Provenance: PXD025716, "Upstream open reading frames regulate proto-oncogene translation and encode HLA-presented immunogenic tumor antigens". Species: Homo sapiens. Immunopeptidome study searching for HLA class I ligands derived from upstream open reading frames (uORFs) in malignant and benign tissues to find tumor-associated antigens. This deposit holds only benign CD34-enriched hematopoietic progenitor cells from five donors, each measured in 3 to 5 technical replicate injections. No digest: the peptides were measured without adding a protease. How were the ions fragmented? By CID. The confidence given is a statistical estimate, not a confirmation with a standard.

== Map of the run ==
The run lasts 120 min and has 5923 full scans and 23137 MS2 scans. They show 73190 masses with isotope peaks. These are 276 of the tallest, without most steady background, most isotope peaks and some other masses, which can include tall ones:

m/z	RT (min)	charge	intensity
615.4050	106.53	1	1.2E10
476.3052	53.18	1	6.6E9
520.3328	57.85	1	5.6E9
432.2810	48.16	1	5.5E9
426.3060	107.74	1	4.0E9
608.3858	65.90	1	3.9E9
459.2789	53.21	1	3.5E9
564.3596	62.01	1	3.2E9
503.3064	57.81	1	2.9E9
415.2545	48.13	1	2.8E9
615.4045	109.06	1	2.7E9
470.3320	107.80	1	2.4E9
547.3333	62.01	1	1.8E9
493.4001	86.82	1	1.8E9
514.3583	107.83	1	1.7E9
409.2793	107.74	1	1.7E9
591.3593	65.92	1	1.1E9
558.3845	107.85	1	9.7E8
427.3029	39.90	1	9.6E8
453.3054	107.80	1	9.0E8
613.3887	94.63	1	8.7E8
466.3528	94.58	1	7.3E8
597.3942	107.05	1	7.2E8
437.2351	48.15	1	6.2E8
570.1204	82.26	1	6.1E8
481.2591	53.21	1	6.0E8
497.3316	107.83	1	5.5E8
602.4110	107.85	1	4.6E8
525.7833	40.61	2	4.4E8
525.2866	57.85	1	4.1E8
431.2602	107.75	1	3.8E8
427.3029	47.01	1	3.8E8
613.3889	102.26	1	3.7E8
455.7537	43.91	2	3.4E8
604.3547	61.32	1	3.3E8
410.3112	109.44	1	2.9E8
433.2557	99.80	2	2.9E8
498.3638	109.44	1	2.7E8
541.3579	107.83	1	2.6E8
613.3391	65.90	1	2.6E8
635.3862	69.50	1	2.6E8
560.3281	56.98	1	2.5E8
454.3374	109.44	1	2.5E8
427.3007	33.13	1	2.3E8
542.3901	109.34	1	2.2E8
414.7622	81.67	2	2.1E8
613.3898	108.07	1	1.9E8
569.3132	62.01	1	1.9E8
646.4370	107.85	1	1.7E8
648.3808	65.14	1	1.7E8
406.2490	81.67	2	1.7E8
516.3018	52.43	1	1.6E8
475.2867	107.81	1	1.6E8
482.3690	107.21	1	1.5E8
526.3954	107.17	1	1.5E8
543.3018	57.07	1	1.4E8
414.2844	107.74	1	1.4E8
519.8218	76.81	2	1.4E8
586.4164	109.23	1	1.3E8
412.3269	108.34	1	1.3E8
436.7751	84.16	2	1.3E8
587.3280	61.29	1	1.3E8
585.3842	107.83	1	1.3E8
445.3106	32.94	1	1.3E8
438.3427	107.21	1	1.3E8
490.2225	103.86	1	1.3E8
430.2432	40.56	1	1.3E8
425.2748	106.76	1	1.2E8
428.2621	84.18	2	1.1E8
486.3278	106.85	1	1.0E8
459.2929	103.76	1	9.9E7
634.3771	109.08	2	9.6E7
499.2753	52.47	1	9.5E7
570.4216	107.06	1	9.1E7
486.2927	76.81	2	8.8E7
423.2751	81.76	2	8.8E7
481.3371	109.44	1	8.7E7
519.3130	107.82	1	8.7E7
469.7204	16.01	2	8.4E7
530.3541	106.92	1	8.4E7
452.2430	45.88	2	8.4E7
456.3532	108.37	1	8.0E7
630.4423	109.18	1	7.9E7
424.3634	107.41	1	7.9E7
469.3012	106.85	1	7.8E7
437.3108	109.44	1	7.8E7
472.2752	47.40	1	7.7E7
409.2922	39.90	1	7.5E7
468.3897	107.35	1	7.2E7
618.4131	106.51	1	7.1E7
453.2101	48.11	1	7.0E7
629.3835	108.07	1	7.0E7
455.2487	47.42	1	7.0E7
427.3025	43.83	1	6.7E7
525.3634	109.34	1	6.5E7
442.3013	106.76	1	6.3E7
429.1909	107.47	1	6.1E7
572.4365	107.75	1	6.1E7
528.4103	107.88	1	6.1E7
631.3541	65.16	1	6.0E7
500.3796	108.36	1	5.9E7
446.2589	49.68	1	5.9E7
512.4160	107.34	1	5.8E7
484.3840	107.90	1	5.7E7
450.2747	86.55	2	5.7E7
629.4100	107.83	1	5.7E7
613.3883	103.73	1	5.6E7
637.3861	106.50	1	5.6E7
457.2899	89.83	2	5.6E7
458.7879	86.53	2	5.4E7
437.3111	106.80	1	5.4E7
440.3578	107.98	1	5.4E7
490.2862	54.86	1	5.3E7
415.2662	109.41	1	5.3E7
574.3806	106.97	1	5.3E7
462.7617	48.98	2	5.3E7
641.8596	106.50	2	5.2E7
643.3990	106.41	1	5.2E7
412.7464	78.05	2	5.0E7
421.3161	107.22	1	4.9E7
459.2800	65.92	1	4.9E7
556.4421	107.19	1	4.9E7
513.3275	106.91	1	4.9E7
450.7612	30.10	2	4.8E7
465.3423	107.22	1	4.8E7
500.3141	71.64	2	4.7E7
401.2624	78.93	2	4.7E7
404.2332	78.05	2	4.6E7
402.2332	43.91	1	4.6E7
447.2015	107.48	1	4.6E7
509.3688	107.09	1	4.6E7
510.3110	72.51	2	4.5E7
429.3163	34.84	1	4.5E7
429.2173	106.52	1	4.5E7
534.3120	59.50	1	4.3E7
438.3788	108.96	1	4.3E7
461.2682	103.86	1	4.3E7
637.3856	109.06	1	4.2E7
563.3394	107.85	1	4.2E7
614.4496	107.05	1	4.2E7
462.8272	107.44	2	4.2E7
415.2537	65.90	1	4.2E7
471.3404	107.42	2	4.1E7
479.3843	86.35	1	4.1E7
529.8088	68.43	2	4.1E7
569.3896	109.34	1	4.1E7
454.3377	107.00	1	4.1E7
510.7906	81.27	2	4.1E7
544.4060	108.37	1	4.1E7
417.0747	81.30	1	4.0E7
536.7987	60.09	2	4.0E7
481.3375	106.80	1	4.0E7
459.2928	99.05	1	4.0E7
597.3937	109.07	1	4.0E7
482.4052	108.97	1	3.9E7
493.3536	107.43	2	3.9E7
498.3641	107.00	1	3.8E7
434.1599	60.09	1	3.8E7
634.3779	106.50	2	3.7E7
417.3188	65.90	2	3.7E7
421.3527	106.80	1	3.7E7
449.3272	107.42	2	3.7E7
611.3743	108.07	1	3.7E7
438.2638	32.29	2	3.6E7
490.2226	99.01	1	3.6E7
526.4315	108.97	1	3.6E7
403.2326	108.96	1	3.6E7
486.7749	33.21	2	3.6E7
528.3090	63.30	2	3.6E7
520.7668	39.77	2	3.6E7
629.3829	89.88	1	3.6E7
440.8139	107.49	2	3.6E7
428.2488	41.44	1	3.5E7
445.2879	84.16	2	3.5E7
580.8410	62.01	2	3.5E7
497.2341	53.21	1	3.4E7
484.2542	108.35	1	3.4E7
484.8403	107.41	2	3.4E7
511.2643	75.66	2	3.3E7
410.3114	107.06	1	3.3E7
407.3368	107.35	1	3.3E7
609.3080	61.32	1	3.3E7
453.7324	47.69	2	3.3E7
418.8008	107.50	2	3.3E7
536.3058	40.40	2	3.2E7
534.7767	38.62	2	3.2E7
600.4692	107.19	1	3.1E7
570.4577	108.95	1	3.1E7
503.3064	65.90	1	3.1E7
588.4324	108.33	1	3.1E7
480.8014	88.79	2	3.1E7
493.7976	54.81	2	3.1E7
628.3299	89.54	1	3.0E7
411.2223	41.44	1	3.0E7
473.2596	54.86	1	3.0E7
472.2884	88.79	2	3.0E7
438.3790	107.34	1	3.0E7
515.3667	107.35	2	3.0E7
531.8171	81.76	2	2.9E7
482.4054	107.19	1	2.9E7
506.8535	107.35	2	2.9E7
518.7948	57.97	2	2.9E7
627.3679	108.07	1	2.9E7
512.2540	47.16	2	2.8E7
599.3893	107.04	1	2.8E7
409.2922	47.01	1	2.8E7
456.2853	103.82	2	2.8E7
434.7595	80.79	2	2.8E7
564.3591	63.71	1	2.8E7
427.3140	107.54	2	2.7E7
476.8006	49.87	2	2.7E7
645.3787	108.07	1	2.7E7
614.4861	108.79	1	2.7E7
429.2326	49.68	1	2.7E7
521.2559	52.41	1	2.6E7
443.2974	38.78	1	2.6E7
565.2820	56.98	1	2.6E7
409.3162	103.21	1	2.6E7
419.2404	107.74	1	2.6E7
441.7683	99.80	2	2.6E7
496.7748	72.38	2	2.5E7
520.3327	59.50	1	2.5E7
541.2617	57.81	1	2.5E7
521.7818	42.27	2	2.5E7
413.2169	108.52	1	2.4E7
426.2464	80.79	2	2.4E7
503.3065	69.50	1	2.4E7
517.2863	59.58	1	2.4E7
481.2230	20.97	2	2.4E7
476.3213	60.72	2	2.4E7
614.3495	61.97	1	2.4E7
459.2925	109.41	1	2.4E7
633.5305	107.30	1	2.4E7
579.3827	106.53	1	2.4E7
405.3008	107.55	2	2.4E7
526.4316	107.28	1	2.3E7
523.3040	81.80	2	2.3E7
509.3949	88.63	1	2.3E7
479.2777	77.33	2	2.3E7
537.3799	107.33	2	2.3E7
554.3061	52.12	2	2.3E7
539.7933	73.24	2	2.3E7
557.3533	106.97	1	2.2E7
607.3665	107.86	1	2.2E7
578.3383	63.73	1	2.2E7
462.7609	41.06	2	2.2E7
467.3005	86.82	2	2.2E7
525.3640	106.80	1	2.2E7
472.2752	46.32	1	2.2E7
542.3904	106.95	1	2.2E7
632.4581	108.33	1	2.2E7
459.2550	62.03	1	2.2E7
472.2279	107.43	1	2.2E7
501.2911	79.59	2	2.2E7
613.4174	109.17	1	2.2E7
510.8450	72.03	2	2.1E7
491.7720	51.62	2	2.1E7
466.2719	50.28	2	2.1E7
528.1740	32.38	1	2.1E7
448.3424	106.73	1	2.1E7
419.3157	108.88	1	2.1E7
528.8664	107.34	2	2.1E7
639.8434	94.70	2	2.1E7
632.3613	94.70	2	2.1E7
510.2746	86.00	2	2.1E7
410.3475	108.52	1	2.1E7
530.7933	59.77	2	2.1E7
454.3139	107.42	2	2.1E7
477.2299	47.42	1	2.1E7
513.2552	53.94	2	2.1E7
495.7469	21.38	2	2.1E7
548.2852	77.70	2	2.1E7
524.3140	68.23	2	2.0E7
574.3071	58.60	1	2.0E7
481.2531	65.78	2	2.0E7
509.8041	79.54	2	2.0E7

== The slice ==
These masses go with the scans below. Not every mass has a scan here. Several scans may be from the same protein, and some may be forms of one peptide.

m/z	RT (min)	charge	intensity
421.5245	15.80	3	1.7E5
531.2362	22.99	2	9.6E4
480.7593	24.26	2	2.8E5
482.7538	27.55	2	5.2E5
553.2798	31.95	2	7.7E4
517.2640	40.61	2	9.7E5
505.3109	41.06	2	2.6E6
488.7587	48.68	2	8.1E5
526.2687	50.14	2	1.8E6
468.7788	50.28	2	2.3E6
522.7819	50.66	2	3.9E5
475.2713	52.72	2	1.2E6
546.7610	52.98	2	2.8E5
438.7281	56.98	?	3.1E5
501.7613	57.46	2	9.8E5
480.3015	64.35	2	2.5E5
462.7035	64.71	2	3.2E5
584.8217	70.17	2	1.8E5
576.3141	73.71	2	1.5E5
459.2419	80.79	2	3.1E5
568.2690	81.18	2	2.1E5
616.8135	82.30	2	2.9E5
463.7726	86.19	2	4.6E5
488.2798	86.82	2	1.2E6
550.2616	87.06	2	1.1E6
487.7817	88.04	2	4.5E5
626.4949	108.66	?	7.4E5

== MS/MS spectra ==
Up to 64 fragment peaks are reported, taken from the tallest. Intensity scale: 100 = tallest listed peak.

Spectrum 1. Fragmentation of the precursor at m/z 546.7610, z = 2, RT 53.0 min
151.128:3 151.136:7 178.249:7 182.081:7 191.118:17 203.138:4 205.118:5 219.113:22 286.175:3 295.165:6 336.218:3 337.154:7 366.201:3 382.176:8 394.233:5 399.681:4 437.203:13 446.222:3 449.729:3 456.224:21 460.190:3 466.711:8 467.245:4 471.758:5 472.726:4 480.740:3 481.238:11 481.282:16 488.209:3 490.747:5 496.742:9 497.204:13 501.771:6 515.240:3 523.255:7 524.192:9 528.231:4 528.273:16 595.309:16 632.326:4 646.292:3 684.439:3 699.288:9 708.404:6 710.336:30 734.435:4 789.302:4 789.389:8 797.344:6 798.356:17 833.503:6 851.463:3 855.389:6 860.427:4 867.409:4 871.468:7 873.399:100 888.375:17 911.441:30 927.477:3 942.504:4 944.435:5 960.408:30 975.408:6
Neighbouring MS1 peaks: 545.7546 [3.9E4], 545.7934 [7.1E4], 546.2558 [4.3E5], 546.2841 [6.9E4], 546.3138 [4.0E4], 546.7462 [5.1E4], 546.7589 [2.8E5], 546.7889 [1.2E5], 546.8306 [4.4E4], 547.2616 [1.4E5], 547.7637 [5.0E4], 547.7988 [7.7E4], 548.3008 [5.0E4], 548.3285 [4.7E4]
Rank 1: NPNNMQVLY [0.90]
Source protein: Integrator complex subunit 1 (INTS1, Q8N201)
Ion assignments:
y1+: 182.081
y2+: 295.165
y3+: 394.233
b6+: 699.288
b7+: 798.356
b8+: 911.441
Apparently also in the isolation window: FAYDGKDYL, charge 2, m/z 546.25; its peaks: b2+ 219.113, b3+ 382.176, b4+ 497.204, y5+ 595.309, y6+ 710.336, b7+ 797.344, y7+ 873.399, y8+ 944.435, b8+ 960.408

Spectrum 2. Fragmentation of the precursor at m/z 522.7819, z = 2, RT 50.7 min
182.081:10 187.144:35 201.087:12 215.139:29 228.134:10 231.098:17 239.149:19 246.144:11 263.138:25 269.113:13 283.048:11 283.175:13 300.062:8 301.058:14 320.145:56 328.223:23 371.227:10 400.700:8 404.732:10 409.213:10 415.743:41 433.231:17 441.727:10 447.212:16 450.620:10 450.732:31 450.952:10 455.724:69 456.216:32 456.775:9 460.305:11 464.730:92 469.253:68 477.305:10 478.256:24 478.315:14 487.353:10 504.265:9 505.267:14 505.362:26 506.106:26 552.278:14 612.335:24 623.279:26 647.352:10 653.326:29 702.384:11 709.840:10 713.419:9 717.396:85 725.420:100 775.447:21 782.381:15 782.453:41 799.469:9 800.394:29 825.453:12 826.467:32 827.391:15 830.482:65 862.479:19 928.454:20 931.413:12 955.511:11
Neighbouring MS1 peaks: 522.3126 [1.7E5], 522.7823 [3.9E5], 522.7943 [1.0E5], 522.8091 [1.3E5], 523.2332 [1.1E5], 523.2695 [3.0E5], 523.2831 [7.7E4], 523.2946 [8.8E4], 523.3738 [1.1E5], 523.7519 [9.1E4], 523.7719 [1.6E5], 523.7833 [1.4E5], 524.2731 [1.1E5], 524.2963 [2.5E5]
Rank 1: VGVGVAELTEA [0.65]; or LLQQELTEA [0.20]; or something unlisted [0.15]
The evidence is split between these peptides.
Ion assignments (top candidate):
y3+: 320.145
y4+: 433.231
b7+: 612.335
b8+: 725.420
b9+: 826.467
b10+: 955.511
y2-H2O+: 201.087

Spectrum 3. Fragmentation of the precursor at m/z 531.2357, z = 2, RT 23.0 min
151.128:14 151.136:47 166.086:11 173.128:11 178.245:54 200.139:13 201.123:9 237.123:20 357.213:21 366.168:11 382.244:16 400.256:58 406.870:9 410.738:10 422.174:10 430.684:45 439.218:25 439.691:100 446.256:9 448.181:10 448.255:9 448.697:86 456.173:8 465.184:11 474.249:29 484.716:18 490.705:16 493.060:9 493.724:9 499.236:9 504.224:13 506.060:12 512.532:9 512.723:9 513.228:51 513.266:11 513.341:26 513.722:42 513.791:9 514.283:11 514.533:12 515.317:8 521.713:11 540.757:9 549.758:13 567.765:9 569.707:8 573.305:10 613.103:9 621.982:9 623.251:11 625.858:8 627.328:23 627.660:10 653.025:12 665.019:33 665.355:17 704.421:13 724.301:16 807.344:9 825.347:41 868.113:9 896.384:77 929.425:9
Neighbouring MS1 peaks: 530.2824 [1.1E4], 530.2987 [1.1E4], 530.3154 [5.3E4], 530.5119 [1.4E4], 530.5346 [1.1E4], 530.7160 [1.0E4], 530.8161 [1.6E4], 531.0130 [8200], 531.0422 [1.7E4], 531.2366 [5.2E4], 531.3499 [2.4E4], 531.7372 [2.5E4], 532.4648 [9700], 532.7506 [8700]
Rank 1: DHNQQTTAF [0.99]
Source protein: Pleckstrin homology domain-containing family A member 7 (PLEKHA7, Q6IQ23)
Ion assignments:
y1+: 166.086
y2+: 237.123
y4+: 439.218
b5+: 623.251
b6+: 724.301
b7+: 825.347
b8+: 896.384
b8++: 448.697
b7-H2O+: 807.344
b8-H2O++: 439.691

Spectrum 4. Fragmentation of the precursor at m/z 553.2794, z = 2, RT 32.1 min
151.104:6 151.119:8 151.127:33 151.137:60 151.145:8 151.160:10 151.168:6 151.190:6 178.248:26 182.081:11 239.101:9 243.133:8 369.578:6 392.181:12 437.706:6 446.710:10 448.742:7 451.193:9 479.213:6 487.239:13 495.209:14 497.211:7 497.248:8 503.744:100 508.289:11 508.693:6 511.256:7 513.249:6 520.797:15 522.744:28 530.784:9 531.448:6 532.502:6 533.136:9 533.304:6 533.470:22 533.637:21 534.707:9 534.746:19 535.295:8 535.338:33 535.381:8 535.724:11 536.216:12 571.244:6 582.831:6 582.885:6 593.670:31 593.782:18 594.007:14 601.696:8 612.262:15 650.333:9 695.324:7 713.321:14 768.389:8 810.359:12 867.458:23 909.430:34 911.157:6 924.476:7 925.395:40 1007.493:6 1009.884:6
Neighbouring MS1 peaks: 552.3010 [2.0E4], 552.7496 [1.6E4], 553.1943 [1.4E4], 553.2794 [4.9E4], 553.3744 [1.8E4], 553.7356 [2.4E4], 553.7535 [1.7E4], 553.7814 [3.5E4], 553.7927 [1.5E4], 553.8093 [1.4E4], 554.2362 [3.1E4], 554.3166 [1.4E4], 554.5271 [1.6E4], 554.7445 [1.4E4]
Rank 1: VPVDKNDVGY [0.99]
Source protein: Histone PARylation factor 1 (HPF1, Q9NWY4)
Ion assignments:
y1+: 182.081
y2+: 239.101
y6+: 695.324
y7+: 810.359
y8+: 909.430
y9++: 503.744
b7+: 768.389
b8+: 867.458
b9+: 924.476
y8-NH3++: 446.710

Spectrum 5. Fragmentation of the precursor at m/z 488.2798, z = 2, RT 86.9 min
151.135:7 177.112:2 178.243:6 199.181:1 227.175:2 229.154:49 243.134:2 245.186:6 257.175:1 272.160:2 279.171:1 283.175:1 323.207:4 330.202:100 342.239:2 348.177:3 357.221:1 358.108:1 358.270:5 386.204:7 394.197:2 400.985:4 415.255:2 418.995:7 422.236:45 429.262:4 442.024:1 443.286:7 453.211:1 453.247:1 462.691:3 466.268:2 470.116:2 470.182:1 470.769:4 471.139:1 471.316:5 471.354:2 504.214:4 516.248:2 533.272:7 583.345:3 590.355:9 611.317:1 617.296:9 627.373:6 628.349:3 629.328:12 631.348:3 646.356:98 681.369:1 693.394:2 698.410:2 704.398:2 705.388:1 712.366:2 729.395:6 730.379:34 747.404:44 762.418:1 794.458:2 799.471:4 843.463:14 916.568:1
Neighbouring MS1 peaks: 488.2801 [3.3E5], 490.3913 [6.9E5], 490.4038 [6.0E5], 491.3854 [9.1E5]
Rank 1: SALNFLTPL [0.99]
Source protein: Endophilin-B1 (SH3GLB1, Q9Y371)
Ion assignments:
y2+: 229.154
y3+: 330.202
y4+: 443.286
y5+: 590.355
y6+: 704.398
b3+: 272.160
b4+: 386.204
b5+: 533.272
b6+: 646.356
b7+: 747.404
y7-H2O+: 799.471
b5-NH3+: 516.248
b6-H2O+: 628.349
b6-NH3+: 629.328
b7-H2O+: 729.395
b7-NH3+: 730.379

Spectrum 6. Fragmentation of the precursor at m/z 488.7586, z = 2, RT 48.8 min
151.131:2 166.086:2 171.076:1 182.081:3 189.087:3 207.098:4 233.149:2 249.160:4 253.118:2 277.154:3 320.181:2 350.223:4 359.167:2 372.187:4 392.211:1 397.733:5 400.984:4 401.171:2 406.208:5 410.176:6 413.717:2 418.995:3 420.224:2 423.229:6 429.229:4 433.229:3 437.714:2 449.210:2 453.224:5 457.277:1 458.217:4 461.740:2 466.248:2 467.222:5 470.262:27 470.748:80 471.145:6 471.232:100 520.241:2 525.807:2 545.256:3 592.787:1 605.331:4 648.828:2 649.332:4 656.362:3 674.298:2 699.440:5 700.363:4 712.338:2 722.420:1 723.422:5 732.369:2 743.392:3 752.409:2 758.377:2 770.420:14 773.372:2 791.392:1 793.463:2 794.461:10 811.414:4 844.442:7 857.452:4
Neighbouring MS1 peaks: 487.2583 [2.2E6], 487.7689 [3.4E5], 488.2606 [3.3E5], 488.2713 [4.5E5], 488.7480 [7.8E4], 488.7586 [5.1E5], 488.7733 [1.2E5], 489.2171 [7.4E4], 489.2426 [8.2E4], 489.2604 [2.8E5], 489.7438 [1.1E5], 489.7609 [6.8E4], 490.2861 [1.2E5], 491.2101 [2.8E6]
Rank 1: THGIFTIST [0.90]
Source protein: Heat shock protein 105 kDa (HSPH1, Q92598)
Ion assignments:
y2+: 207.098
y3+: 320.181
b7+: 770.420
b8+: 857.452
b8++: 429.229
y2-H2O+: 189.087
b7-H2O+: 752.409
b8-H2O++: 420.224

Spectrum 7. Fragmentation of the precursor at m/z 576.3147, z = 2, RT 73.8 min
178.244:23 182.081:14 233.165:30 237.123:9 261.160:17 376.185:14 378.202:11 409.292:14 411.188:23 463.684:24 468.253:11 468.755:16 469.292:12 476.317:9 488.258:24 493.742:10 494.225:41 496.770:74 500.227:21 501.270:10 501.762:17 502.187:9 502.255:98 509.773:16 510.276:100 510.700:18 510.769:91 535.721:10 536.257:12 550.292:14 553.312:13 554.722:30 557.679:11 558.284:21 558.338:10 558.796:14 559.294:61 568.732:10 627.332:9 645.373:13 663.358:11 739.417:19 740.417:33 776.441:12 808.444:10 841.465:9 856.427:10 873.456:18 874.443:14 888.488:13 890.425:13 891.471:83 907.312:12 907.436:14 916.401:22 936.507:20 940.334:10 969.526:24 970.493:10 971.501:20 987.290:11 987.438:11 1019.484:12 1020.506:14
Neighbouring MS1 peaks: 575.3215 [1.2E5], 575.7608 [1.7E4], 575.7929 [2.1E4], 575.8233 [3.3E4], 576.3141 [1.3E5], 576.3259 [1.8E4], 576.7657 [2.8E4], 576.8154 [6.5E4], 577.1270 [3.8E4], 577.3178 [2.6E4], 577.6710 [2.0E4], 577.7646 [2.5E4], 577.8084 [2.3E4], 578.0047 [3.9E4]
Rank 1: FLDLRNNFL [0.99]
Source protein: Leucine-rich repeat-containing protein 40 (LRRC40, Q9H9A6)
Ion assignments:
y5+: 663.358
y6+: 776.441
y7+: 891.471
b2+: 261.160
b3+: 376.185
b5+: 645.373
b7+: 873.456
b8++: 510.769
y7-NH3+: 874.443
b7-NH3+: 856.427
b8-H2O++: 501.762
b8-NH3++: 502.255
a2+: 233.165

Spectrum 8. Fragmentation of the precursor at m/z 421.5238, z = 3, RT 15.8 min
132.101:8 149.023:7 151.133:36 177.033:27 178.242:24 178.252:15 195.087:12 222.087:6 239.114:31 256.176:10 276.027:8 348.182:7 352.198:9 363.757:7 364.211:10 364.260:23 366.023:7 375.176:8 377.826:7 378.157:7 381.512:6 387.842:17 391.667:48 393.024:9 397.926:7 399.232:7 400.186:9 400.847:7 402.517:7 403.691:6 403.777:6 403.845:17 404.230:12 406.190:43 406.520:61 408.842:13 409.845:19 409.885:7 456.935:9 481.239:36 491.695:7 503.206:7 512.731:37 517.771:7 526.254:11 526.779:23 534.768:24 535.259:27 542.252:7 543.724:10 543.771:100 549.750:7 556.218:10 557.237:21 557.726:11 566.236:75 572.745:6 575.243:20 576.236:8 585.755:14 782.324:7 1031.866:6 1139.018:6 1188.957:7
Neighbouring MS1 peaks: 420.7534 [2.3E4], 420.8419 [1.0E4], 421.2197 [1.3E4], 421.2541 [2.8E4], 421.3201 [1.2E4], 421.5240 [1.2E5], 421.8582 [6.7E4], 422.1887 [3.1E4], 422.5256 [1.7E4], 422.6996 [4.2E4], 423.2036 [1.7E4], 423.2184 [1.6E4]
Rank 1: no peptide assigned

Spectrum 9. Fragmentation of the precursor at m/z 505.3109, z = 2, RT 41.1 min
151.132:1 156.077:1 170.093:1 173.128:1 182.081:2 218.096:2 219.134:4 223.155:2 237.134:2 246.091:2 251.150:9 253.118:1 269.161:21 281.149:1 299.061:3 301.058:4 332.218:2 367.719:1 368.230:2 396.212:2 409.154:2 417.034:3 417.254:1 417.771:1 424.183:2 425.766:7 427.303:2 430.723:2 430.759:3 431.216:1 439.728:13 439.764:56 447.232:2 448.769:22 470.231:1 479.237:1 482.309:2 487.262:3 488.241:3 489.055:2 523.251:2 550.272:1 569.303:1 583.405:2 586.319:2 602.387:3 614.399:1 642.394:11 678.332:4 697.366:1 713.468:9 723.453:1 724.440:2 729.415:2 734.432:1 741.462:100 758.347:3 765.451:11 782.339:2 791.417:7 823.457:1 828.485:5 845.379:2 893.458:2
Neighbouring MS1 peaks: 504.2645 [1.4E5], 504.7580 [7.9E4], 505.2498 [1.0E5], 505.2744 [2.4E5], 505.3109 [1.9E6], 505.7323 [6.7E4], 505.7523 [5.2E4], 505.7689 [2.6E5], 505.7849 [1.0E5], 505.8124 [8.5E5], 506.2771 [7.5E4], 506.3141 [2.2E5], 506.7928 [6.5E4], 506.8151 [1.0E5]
Rank 1: RLASTLVHL [0.90]
Source protein: Clathrin heavy chain 1 (CLTC, Q00610) (or a close relative)
Ion assignments:
y2+: 269.161
y3+: 368.230
b6+: 642.394
b7+: 741.462
b8++: 439.764
y2-H2O+: 251.150
b7-H2O+: 723.453
b7-NH3+: 724.440
b8-H2O++: 430.759
a6+: 614.399
a7+: 713.468
int. VH: 237.134

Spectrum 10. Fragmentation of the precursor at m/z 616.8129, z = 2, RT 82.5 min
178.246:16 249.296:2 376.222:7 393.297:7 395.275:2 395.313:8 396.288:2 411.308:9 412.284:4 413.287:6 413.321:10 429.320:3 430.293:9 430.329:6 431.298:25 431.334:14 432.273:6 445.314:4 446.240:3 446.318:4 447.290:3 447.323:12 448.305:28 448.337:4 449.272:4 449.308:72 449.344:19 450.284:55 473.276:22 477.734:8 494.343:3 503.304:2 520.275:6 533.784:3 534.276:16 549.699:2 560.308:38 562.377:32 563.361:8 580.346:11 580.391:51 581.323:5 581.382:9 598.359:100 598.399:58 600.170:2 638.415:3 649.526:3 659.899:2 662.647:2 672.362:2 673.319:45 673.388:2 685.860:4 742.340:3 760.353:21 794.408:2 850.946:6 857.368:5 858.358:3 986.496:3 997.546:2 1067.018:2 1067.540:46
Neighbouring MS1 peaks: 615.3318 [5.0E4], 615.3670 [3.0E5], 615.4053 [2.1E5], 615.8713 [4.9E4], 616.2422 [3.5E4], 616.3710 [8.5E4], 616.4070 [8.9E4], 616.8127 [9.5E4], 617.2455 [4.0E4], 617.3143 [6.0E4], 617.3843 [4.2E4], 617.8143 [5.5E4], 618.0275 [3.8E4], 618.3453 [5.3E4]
Rank 1: YPSPDISPPIF [0.99]
Source protein: Src-like-adapter (SLA, Q13239)
Ion assignments:
y3+: 376.222
y4+: 473.276
y5+: 560.308
y6+: 673.388
b6+: 673.319
b7+: 760.353
b10+: 1067.540
b7-H2O+: 742.340

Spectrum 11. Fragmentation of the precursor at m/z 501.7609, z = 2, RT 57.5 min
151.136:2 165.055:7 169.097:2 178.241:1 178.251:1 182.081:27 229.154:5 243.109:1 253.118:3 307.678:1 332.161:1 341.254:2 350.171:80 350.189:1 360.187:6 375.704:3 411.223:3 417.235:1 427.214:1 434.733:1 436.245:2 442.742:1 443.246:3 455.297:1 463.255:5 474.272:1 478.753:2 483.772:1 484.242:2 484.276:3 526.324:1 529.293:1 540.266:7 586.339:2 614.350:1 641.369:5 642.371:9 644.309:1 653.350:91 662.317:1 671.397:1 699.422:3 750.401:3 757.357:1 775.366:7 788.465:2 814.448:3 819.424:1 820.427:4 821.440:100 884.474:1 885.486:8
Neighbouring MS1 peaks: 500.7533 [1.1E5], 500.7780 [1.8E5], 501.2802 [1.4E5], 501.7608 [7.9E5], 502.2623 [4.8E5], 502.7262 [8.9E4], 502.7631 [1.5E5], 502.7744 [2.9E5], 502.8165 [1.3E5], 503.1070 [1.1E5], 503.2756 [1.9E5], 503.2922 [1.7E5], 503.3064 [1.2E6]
Rank 1: IPAEEIPAY [0.99]
Source protein: TRPM8 channel-associated factor 1 (TCAF1, Q9Y4C2)
Ion assignments:
y1+: 182.081
y2+: 253.118
y3+: 350.171
y4+: 463.255
b4+: 411.223
b5+: 540.266
b6+: 653.350
b7+: 750.401
b8+: 821.440
y3-H2O+: 332.161
int. PA: 169.097

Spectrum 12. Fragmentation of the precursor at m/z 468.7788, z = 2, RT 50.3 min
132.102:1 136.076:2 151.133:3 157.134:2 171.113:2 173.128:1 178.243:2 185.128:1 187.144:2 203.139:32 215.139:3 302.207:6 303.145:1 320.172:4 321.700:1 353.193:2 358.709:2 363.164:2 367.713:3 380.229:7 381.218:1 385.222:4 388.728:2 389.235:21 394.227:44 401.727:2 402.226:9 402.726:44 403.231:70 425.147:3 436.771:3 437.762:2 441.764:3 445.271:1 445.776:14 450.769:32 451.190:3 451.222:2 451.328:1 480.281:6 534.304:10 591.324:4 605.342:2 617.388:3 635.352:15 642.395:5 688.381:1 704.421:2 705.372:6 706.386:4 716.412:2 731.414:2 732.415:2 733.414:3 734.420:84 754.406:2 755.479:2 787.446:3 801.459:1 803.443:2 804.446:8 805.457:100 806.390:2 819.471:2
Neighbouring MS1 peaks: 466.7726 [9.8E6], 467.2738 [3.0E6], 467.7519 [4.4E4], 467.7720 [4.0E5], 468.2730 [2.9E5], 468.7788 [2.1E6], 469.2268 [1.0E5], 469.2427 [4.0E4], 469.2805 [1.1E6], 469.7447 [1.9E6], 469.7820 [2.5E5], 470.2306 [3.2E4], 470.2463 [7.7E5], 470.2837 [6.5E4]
Rank 1: YRTLTVAL [0.99]
Source protein: Intercellular adhesion molecule 2 (ICAM2, P13598)
Ion assignments:
y1+: 132.102
y2+: 203.139
y3+: 302.207
y6+: 617.388
b2+: 320.172
b4+: 534.304
b5+: 635.352
b6+: 734.420
b6++: 367.713
b7+: 805.457
b7++: 403.231
y2-H2O+: 185.128
y7-H2O+: 755.479
b2-NH3+: 303.145
b6-H2O+: 716.412
b6-H2O++: 358.709
b7-H2O+: 787.446
b7-H2O++: 394.227
int. VA: 171.113
int. TL-CO: 187.144
int. TL: 215.139
Y immonium: 136.076

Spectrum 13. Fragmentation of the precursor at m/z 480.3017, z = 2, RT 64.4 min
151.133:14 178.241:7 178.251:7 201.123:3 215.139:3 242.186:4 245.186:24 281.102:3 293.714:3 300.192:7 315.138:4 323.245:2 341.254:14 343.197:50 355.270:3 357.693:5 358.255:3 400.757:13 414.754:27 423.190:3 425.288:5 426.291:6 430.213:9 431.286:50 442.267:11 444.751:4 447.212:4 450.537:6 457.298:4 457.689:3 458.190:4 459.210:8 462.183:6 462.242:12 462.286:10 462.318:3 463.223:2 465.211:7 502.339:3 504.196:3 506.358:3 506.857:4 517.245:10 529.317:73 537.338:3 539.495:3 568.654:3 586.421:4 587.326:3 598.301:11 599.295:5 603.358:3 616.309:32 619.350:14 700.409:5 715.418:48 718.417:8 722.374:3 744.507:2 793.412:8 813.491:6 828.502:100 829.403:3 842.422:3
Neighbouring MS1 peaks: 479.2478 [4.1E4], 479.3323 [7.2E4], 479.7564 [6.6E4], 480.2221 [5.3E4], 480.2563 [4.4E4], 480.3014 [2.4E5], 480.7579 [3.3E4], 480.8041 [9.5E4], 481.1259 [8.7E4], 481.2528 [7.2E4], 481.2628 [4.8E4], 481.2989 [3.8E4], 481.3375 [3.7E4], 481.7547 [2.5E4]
Rank 1: KLVGMSVLL [0.99]
Source protein: Vacuolar protein-sorting-associated protein 36 (VPS36, Q86VN1)
Ion assignments:
y2+: 245.186
y4+: 431.286
y6+: 619.350
y7+: 718.417
b2+: 242.186
b3+: 341.254
b5+: 529.317
b7+: 715.418
b8+: 828.502
b8++: 414.754
y7-H2O+: 700.409
y8-H2O+: 813.491
b3-H2O+: 323.245
int. SVL: 300.192

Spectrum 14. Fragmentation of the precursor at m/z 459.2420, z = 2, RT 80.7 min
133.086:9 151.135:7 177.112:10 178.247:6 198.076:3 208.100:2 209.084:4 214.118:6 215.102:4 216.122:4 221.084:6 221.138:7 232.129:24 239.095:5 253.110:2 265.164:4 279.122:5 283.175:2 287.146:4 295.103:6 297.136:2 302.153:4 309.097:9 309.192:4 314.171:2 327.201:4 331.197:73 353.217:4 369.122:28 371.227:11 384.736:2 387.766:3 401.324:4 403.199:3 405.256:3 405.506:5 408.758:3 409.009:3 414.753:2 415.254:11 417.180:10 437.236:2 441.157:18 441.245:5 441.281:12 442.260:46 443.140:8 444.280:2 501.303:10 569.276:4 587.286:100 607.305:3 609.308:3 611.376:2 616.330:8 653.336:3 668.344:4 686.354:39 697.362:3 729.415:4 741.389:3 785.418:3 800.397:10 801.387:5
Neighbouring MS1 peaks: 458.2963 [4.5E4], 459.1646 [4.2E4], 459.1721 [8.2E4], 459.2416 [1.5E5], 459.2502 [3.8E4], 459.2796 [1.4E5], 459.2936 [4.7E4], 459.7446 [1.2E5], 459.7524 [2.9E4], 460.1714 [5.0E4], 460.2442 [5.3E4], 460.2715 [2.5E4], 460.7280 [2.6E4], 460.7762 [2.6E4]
Rank 1: GMLDGLVNV [0.99]
Source protein: DnaJ homolog subfamily C member 10 (DNAJC10, Q8IXB1)
Ion assignments:
y2+: 232.129
y3+: 331.197
y4+: 444.280
y5+: 501.303
y6+: 616.330
y7+: 729.415
b3+: 302.153
b4+: 417.180
b6+: 587.286
b7+: 686.354
b8+: 800.397
y2-H2O+: 214.118
y2-NH3+: 215.102
y3-NH3+: 314.171
b6-H2O+: 569.276
b7-H2O+: 668.344
int. LVN: 327.201

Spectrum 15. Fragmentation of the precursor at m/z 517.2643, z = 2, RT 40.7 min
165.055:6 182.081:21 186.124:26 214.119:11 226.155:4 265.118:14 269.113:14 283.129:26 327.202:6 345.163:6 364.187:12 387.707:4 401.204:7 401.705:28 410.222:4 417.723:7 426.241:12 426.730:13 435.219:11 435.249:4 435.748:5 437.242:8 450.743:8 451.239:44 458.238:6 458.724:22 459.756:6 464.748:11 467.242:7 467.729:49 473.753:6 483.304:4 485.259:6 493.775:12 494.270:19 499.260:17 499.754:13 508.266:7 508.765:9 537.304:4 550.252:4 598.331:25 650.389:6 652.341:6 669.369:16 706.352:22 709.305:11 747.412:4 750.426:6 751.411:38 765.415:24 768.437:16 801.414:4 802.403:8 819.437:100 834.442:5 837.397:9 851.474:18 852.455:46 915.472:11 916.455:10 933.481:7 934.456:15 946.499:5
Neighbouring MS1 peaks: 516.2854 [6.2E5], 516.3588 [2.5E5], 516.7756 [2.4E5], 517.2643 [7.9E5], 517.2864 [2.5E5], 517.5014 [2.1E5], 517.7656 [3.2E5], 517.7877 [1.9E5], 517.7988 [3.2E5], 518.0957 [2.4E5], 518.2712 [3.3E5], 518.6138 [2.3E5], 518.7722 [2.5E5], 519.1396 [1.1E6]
Rank 1: VPKPDLDSY [0.99]
Source protein: DNA replication complex GINS protein SLD5 (GINS4, Q9BRT9)
Ion assignments:
y1+: 182.081
y2+: 269.113
y6+: 709.305
y7+: 837.397
y8+: 934.456
y8++: 467.729
b5+: 537.304
b6+: 650.389
b7+: 765.415
b8+: 852.455
b8++: 426.730
y8-H2O+: 916.455
y8-H2O++: 458.724
b7-H2O+: 747.412
b8-H2O+: 834.442
b8-H2O++: 417.723
precursor-H2O++: 508.266

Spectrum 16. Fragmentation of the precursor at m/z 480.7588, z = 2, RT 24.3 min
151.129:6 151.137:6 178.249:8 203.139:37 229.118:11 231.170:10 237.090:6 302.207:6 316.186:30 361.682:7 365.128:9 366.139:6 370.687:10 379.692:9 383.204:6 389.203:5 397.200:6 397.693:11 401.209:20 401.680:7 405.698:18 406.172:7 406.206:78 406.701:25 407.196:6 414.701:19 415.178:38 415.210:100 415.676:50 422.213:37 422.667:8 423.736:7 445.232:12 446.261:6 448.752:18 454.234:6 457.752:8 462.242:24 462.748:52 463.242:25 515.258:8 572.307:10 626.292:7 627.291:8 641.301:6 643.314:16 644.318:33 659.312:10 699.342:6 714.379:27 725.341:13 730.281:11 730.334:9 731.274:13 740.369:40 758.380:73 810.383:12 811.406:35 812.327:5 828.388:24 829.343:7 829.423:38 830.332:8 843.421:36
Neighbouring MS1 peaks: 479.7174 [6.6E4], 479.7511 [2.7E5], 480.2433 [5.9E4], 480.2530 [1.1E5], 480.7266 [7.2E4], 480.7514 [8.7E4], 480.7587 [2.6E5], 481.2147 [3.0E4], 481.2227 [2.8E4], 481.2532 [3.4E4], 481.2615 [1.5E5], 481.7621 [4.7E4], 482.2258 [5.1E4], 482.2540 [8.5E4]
Rank 1: ERTQGSVAL [0.99]
Source protein: 3-hydroxyanthranilate 3,4-dioxygenase (HAAO, P46952)
Ion assignments:
y2+: 203.139
y3+: 302.207
y5+: 446.261
b4+: 515.258
b6+: 659.312
b7+: 758.380
b7++: 379.692
b8+: 829.423
b8++: 415.210
b6-H2O+: 641.301
b7-H2O+: 740.369
b7-H2O++: 370.687
b8-H2O+: 811.406
b8-H2O++: 406.206
b8-NH3++: 406.701

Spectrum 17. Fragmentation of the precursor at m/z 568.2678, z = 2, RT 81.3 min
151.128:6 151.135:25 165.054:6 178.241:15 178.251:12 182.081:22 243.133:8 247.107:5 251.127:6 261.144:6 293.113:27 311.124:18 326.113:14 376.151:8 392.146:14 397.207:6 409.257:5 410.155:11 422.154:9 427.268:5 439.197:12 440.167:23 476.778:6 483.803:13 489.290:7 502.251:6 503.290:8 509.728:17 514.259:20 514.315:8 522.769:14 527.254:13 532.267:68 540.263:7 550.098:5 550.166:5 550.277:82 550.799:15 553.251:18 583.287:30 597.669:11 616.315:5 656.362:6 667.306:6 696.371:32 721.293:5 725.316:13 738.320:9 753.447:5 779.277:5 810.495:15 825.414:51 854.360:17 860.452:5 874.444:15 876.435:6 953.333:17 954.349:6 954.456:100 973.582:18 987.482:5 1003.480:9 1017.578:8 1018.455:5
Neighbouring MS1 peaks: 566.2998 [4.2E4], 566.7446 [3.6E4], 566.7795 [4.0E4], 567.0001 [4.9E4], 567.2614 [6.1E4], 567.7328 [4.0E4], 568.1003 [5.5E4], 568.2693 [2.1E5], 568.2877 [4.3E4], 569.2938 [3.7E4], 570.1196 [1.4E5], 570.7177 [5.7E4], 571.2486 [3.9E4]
Rank 1: APIDWIEEY [0.99]
Source protein: Alpha-1,3/1,6-mannosyltransferase ALG2 (ALG2, Q9H553)
Ion assignments:
y1+: 182.081
y2+: 311.124
y3+: 440.167
y4+: 553.251
y6+: 854.360
b4+: 397.207
b5+: 583.287
b6+: 696.371
b7+: 825.414
b8+: 954.456
y2-H2O+: 293.113
y3-H2O+: 422.154

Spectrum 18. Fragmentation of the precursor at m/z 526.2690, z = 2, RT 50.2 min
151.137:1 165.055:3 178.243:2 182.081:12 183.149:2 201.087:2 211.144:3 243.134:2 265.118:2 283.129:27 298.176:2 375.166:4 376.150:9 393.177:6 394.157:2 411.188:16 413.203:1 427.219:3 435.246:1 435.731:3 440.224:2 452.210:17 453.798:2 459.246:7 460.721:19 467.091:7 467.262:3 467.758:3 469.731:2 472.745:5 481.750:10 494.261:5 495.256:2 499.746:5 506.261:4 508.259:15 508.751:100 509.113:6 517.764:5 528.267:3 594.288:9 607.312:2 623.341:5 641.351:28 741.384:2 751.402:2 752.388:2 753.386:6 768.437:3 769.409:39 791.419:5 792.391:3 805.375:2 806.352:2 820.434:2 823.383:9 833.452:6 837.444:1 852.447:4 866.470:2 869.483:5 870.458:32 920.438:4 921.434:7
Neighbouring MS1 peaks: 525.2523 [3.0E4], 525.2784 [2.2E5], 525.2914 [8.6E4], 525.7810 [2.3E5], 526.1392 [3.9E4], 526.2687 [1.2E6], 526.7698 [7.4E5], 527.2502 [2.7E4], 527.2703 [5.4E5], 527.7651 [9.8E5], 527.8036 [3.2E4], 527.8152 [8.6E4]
Rank 1: LPSETIQTY [0.99]
Source protein: Lysine-rich coiled-coil protein 1 (KRCC1, Q9NPI7)
Ion assignments:
y1+: 182.081
y2+: 283.129
y3+: 411.188
b2+: 211.144
b3+: 298.176
b4+: 427.219
b5+: 528.267
b6+: 641.351
b7+: 769.409
b8+: 870.458
y2-H2O+: 265.118
y3-H2O+: 393.177
y3-NH3+: 394.157
y4-H2O+: 506.261
y5-H2O+: 607.312
y7-H2O+: 823.383
y8-H2O+: 920.438
b6-H2O+: 623.341
b7-H2O+: 751.402
b7-NH3+: 752.388
b8-H2O+: 852.447
a2+: 183.149

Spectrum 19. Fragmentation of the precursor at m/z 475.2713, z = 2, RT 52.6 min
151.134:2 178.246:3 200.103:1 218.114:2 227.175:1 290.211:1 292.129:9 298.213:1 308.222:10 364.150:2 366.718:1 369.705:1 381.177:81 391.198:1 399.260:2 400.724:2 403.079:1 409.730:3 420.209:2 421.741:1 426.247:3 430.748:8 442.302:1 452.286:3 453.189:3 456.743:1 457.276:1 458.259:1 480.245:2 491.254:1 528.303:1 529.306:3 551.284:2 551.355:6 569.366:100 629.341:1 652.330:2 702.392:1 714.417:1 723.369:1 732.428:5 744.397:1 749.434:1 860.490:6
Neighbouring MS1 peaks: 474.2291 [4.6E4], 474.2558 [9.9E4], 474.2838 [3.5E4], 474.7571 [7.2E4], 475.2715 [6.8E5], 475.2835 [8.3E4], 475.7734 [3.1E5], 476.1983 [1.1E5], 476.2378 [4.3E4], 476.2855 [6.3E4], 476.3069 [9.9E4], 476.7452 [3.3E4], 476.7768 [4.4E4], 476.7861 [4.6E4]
Rank 1: ILATAVYQA [0.99]
Source protein: Mediator of RNA polymerase II transcription subunit 4 (MED4, Q9NPJ6)
Ion assignments:
y2+: 218.114
y3+: 381.177
y4+: 480.245
y5+: 551.284
y6+: 652.330
y7+: 723.369
b2+: 227.175
b3+: 298.213
b4+: 399.260
b6+: 569.366
b7+: 732.428
b8+: 860.490
y2-H2O+: 200.103
y3-NH3+: 364.150
b5-H2O+: 452.286
b6-H2O+: 551.355
b7-H2O+: 714.417
int. YQ: 292.129
int. VYQ: 391.198

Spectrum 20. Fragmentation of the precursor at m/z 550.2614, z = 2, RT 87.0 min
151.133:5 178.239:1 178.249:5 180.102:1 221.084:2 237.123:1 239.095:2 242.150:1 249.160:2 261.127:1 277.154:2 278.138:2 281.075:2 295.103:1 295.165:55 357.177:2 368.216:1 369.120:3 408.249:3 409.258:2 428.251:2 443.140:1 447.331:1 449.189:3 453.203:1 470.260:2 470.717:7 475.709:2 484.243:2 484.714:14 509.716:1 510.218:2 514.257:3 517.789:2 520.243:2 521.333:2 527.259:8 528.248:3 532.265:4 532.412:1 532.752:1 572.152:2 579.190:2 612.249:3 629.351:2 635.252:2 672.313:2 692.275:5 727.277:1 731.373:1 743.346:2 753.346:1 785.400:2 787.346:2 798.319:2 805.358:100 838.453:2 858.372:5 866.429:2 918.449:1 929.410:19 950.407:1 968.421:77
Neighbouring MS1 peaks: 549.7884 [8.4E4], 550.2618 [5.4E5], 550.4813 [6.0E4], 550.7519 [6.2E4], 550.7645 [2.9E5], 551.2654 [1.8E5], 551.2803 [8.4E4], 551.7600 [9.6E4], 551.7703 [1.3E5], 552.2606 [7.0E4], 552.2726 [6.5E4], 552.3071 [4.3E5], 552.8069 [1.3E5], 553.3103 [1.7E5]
Rank 1: GLDM[+15.9949]QMIIY [0.65]; or GLDMQM[+15.9949]IIY [0.30]
The fragments leave the site open.
Source protein: Phosphatidylinositol 3-kinase C2 domain-containing subunit gamma (PIK3C2G, O75747)
Ion assignments (top candidate):
y2+: 295.165
y3+: 408.249
y7+: 929.410
b6+: 692.275
b7+: 805.358
b8+: 918.449
y2-H2O+: 277.154
b7-H2O+: 787.346

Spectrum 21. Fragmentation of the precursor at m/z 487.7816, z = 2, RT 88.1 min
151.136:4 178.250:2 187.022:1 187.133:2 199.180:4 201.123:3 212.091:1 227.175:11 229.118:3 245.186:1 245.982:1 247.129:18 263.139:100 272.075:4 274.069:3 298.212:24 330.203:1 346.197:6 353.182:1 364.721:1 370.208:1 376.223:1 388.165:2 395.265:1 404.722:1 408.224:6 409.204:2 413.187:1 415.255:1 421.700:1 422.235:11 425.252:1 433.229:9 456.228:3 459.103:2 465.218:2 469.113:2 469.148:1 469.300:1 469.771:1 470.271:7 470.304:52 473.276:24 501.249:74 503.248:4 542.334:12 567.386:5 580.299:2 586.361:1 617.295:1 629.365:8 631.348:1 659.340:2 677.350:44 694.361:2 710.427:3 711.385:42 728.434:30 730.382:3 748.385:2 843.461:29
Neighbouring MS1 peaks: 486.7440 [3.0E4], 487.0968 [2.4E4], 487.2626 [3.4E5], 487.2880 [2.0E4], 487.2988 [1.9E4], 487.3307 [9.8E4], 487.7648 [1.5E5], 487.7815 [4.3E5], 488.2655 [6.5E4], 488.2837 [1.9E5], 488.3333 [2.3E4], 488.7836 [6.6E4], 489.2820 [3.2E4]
Rank 1: ILAPFSVDL [0.99]
Source protein: Solute carrier family 22 member 16 (SLC22A16, Q86VW1)
Ion assignments:
y2+: 247.129
y3+: 346.197
y4+: 433.229
y5+: 580.299
y6+: 677.350
y7+: 748.385
b2+: 227.175
b3+: 298.212
b4+: 395.265
b5+: 542.334
b6+: 629.365
b7+: 728.434
b8+: 843.461
y2-H2O+: 229.118
y6-H2O+: 659.340
y7-H2O+: 730.382
b7-H2O+: 710.427
a2+: 199.180

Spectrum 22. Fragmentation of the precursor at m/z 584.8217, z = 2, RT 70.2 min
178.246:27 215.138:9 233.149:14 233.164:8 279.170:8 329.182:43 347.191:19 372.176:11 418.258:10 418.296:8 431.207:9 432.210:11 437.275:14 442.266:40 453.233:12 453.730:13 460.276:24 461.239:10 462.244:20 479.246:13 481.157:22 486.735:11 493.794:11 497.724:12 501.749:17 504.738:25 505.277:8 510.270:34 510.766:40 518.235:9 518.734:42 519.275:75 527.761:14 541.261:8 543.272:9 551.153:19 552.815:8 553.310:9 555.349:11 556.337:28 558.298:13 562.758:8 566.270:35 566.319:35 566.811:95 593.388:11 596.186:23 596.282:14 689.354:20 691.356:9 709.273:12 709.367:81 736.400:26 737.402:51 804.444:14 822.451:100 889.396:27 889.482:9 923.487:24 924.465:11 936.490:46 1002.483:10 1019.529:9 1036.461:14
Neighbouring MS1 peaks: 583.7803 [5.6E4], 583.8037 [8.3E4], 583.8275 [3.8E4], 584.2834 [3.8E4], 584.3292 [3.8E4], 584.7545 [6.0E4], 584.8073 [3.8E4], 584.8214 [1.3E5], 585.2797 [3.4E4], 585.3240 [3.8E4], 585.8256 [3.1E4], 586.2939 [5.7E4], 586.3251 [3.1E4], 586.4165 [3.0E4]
Rank 1: ERFYILNTL [0.99]
Source protein: Cytosolic purine 5'-nucleotidase (NT5C2, P49902)
Ion assignments:
y2+: 233.149
y3+: 347.191
y4+: 460.276
b4+: 596.282
b5+: 709.367
b6+: 822.451
b7+: 936.490
b8++: 519.275
y2-H2O+: 215.138
y3-H2O+: 329.182
y4-H2O+: 442.266
y5-H2O+: 555.349
y5-NH3+: 556.337
b5-H2O+: 691.356
b6-H2O+: 804.444
b8-H2O+: 1019.529
b8-H2O++: 510.270
b8-NH3++: 510.766

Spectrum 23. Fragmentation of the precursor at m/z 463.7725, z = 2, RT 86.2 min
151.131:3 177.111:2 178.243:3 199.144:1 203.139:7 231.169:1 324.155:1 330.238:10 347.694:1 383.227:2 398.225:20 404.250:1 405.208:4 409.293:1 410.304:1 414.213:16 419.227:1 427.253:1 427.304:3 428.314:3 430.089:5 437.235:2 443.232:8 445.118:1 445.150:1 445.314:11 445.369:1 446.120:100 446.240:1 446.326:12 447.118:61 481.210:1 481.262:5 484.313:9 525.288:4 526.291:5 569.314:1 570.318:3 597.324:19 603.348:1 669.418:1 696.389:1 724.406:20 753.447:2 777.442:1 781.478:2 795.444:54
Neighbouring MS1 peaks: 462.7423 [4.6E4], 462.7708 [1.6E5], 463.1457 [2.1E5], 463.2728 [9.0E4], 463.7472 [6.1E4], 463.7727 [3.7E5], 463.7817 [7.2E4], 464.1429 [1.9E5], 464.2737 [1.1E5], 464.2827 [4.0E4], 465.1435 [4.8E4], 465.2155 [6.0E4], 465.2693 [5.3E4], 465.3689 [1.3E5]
Rank 1: MPTIPALAL [0.90]
Source protein: Dedicator of cytokinesis protein 2 (DOCK2, Q92608)
Ion assignments:
y2+: 203.139
y5+: 484.313
b4+: 443.232
b7+: 724.406
b8+: 795.444
int. TIPA: 383.227

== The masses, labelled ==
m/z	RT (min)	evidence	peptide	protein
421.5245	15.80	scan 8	unknown	-
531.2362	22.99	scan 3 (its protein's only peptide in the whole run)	DHNQQTTAF	PLEKHA7 (rests on one peptide)
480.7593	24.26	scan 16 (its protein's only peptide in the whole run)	ERTQGSVAL	HAAO (rests on one peptide)
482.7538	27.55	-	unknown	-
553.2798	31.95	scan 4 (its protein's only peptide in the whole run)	VPVDKNDVGY	HPF1 (rests on one peptide)
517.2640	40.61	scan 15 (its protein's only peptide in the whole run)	VPKPDLDSY	GINS4 (rests on one peptide)
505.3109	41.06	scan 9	RLASTLVHL	CLTC (or a close relative)
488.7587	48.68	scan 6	THGIFTIST	HSPH1
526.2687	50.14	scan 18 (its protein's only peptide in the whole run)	LPSETIQTY	KRCC1 (rests on one peptide)
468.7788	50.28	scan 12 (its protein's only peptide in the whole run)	YRTLTVAL	ICAM2 (rests on one peptide)
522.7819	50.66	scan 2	VGVGVAELTEA (uncertain)	-
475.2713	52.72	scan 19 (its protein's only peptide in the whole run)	ILATAVYQA	MED4 (rests on one peptide)
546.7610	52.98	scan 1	NPNNMQVLY	INTS1
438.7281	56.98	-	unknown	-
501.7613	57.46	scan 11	IPAEEIPAY	TCAF1
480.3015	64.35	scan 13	KLVGMSVLL	VPS36
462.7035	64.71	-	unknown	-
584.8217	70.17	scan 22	ERFYILNTL	NT5C2
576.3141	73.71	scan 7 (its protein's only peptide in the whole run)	FLDLRNNFL	LRRC40 (rests on one peptide)
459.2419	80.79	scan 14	GMLDGLVNV	DNAJC10
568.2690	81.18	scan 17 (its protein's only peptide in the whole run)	APIDWIEEY	ALG2 (rests on one peptide)
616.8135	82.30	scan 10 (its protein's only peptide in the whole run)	YPSPDISPPIF	SLA (rests on one peptide)
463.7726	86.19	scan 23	MPTIPALAL	DOCK2
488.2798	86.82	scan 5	SALNFLTPL	SH3GLB1
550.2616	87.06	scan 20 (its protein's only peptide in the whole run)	GLDM[+15.9949]QMIIY (site uncertain)	PIK3C2G (rests on one peptide)
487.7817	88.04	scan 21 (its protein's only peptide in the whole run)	ILAPFSVDL	SLC22A16 (rests on one peptide)
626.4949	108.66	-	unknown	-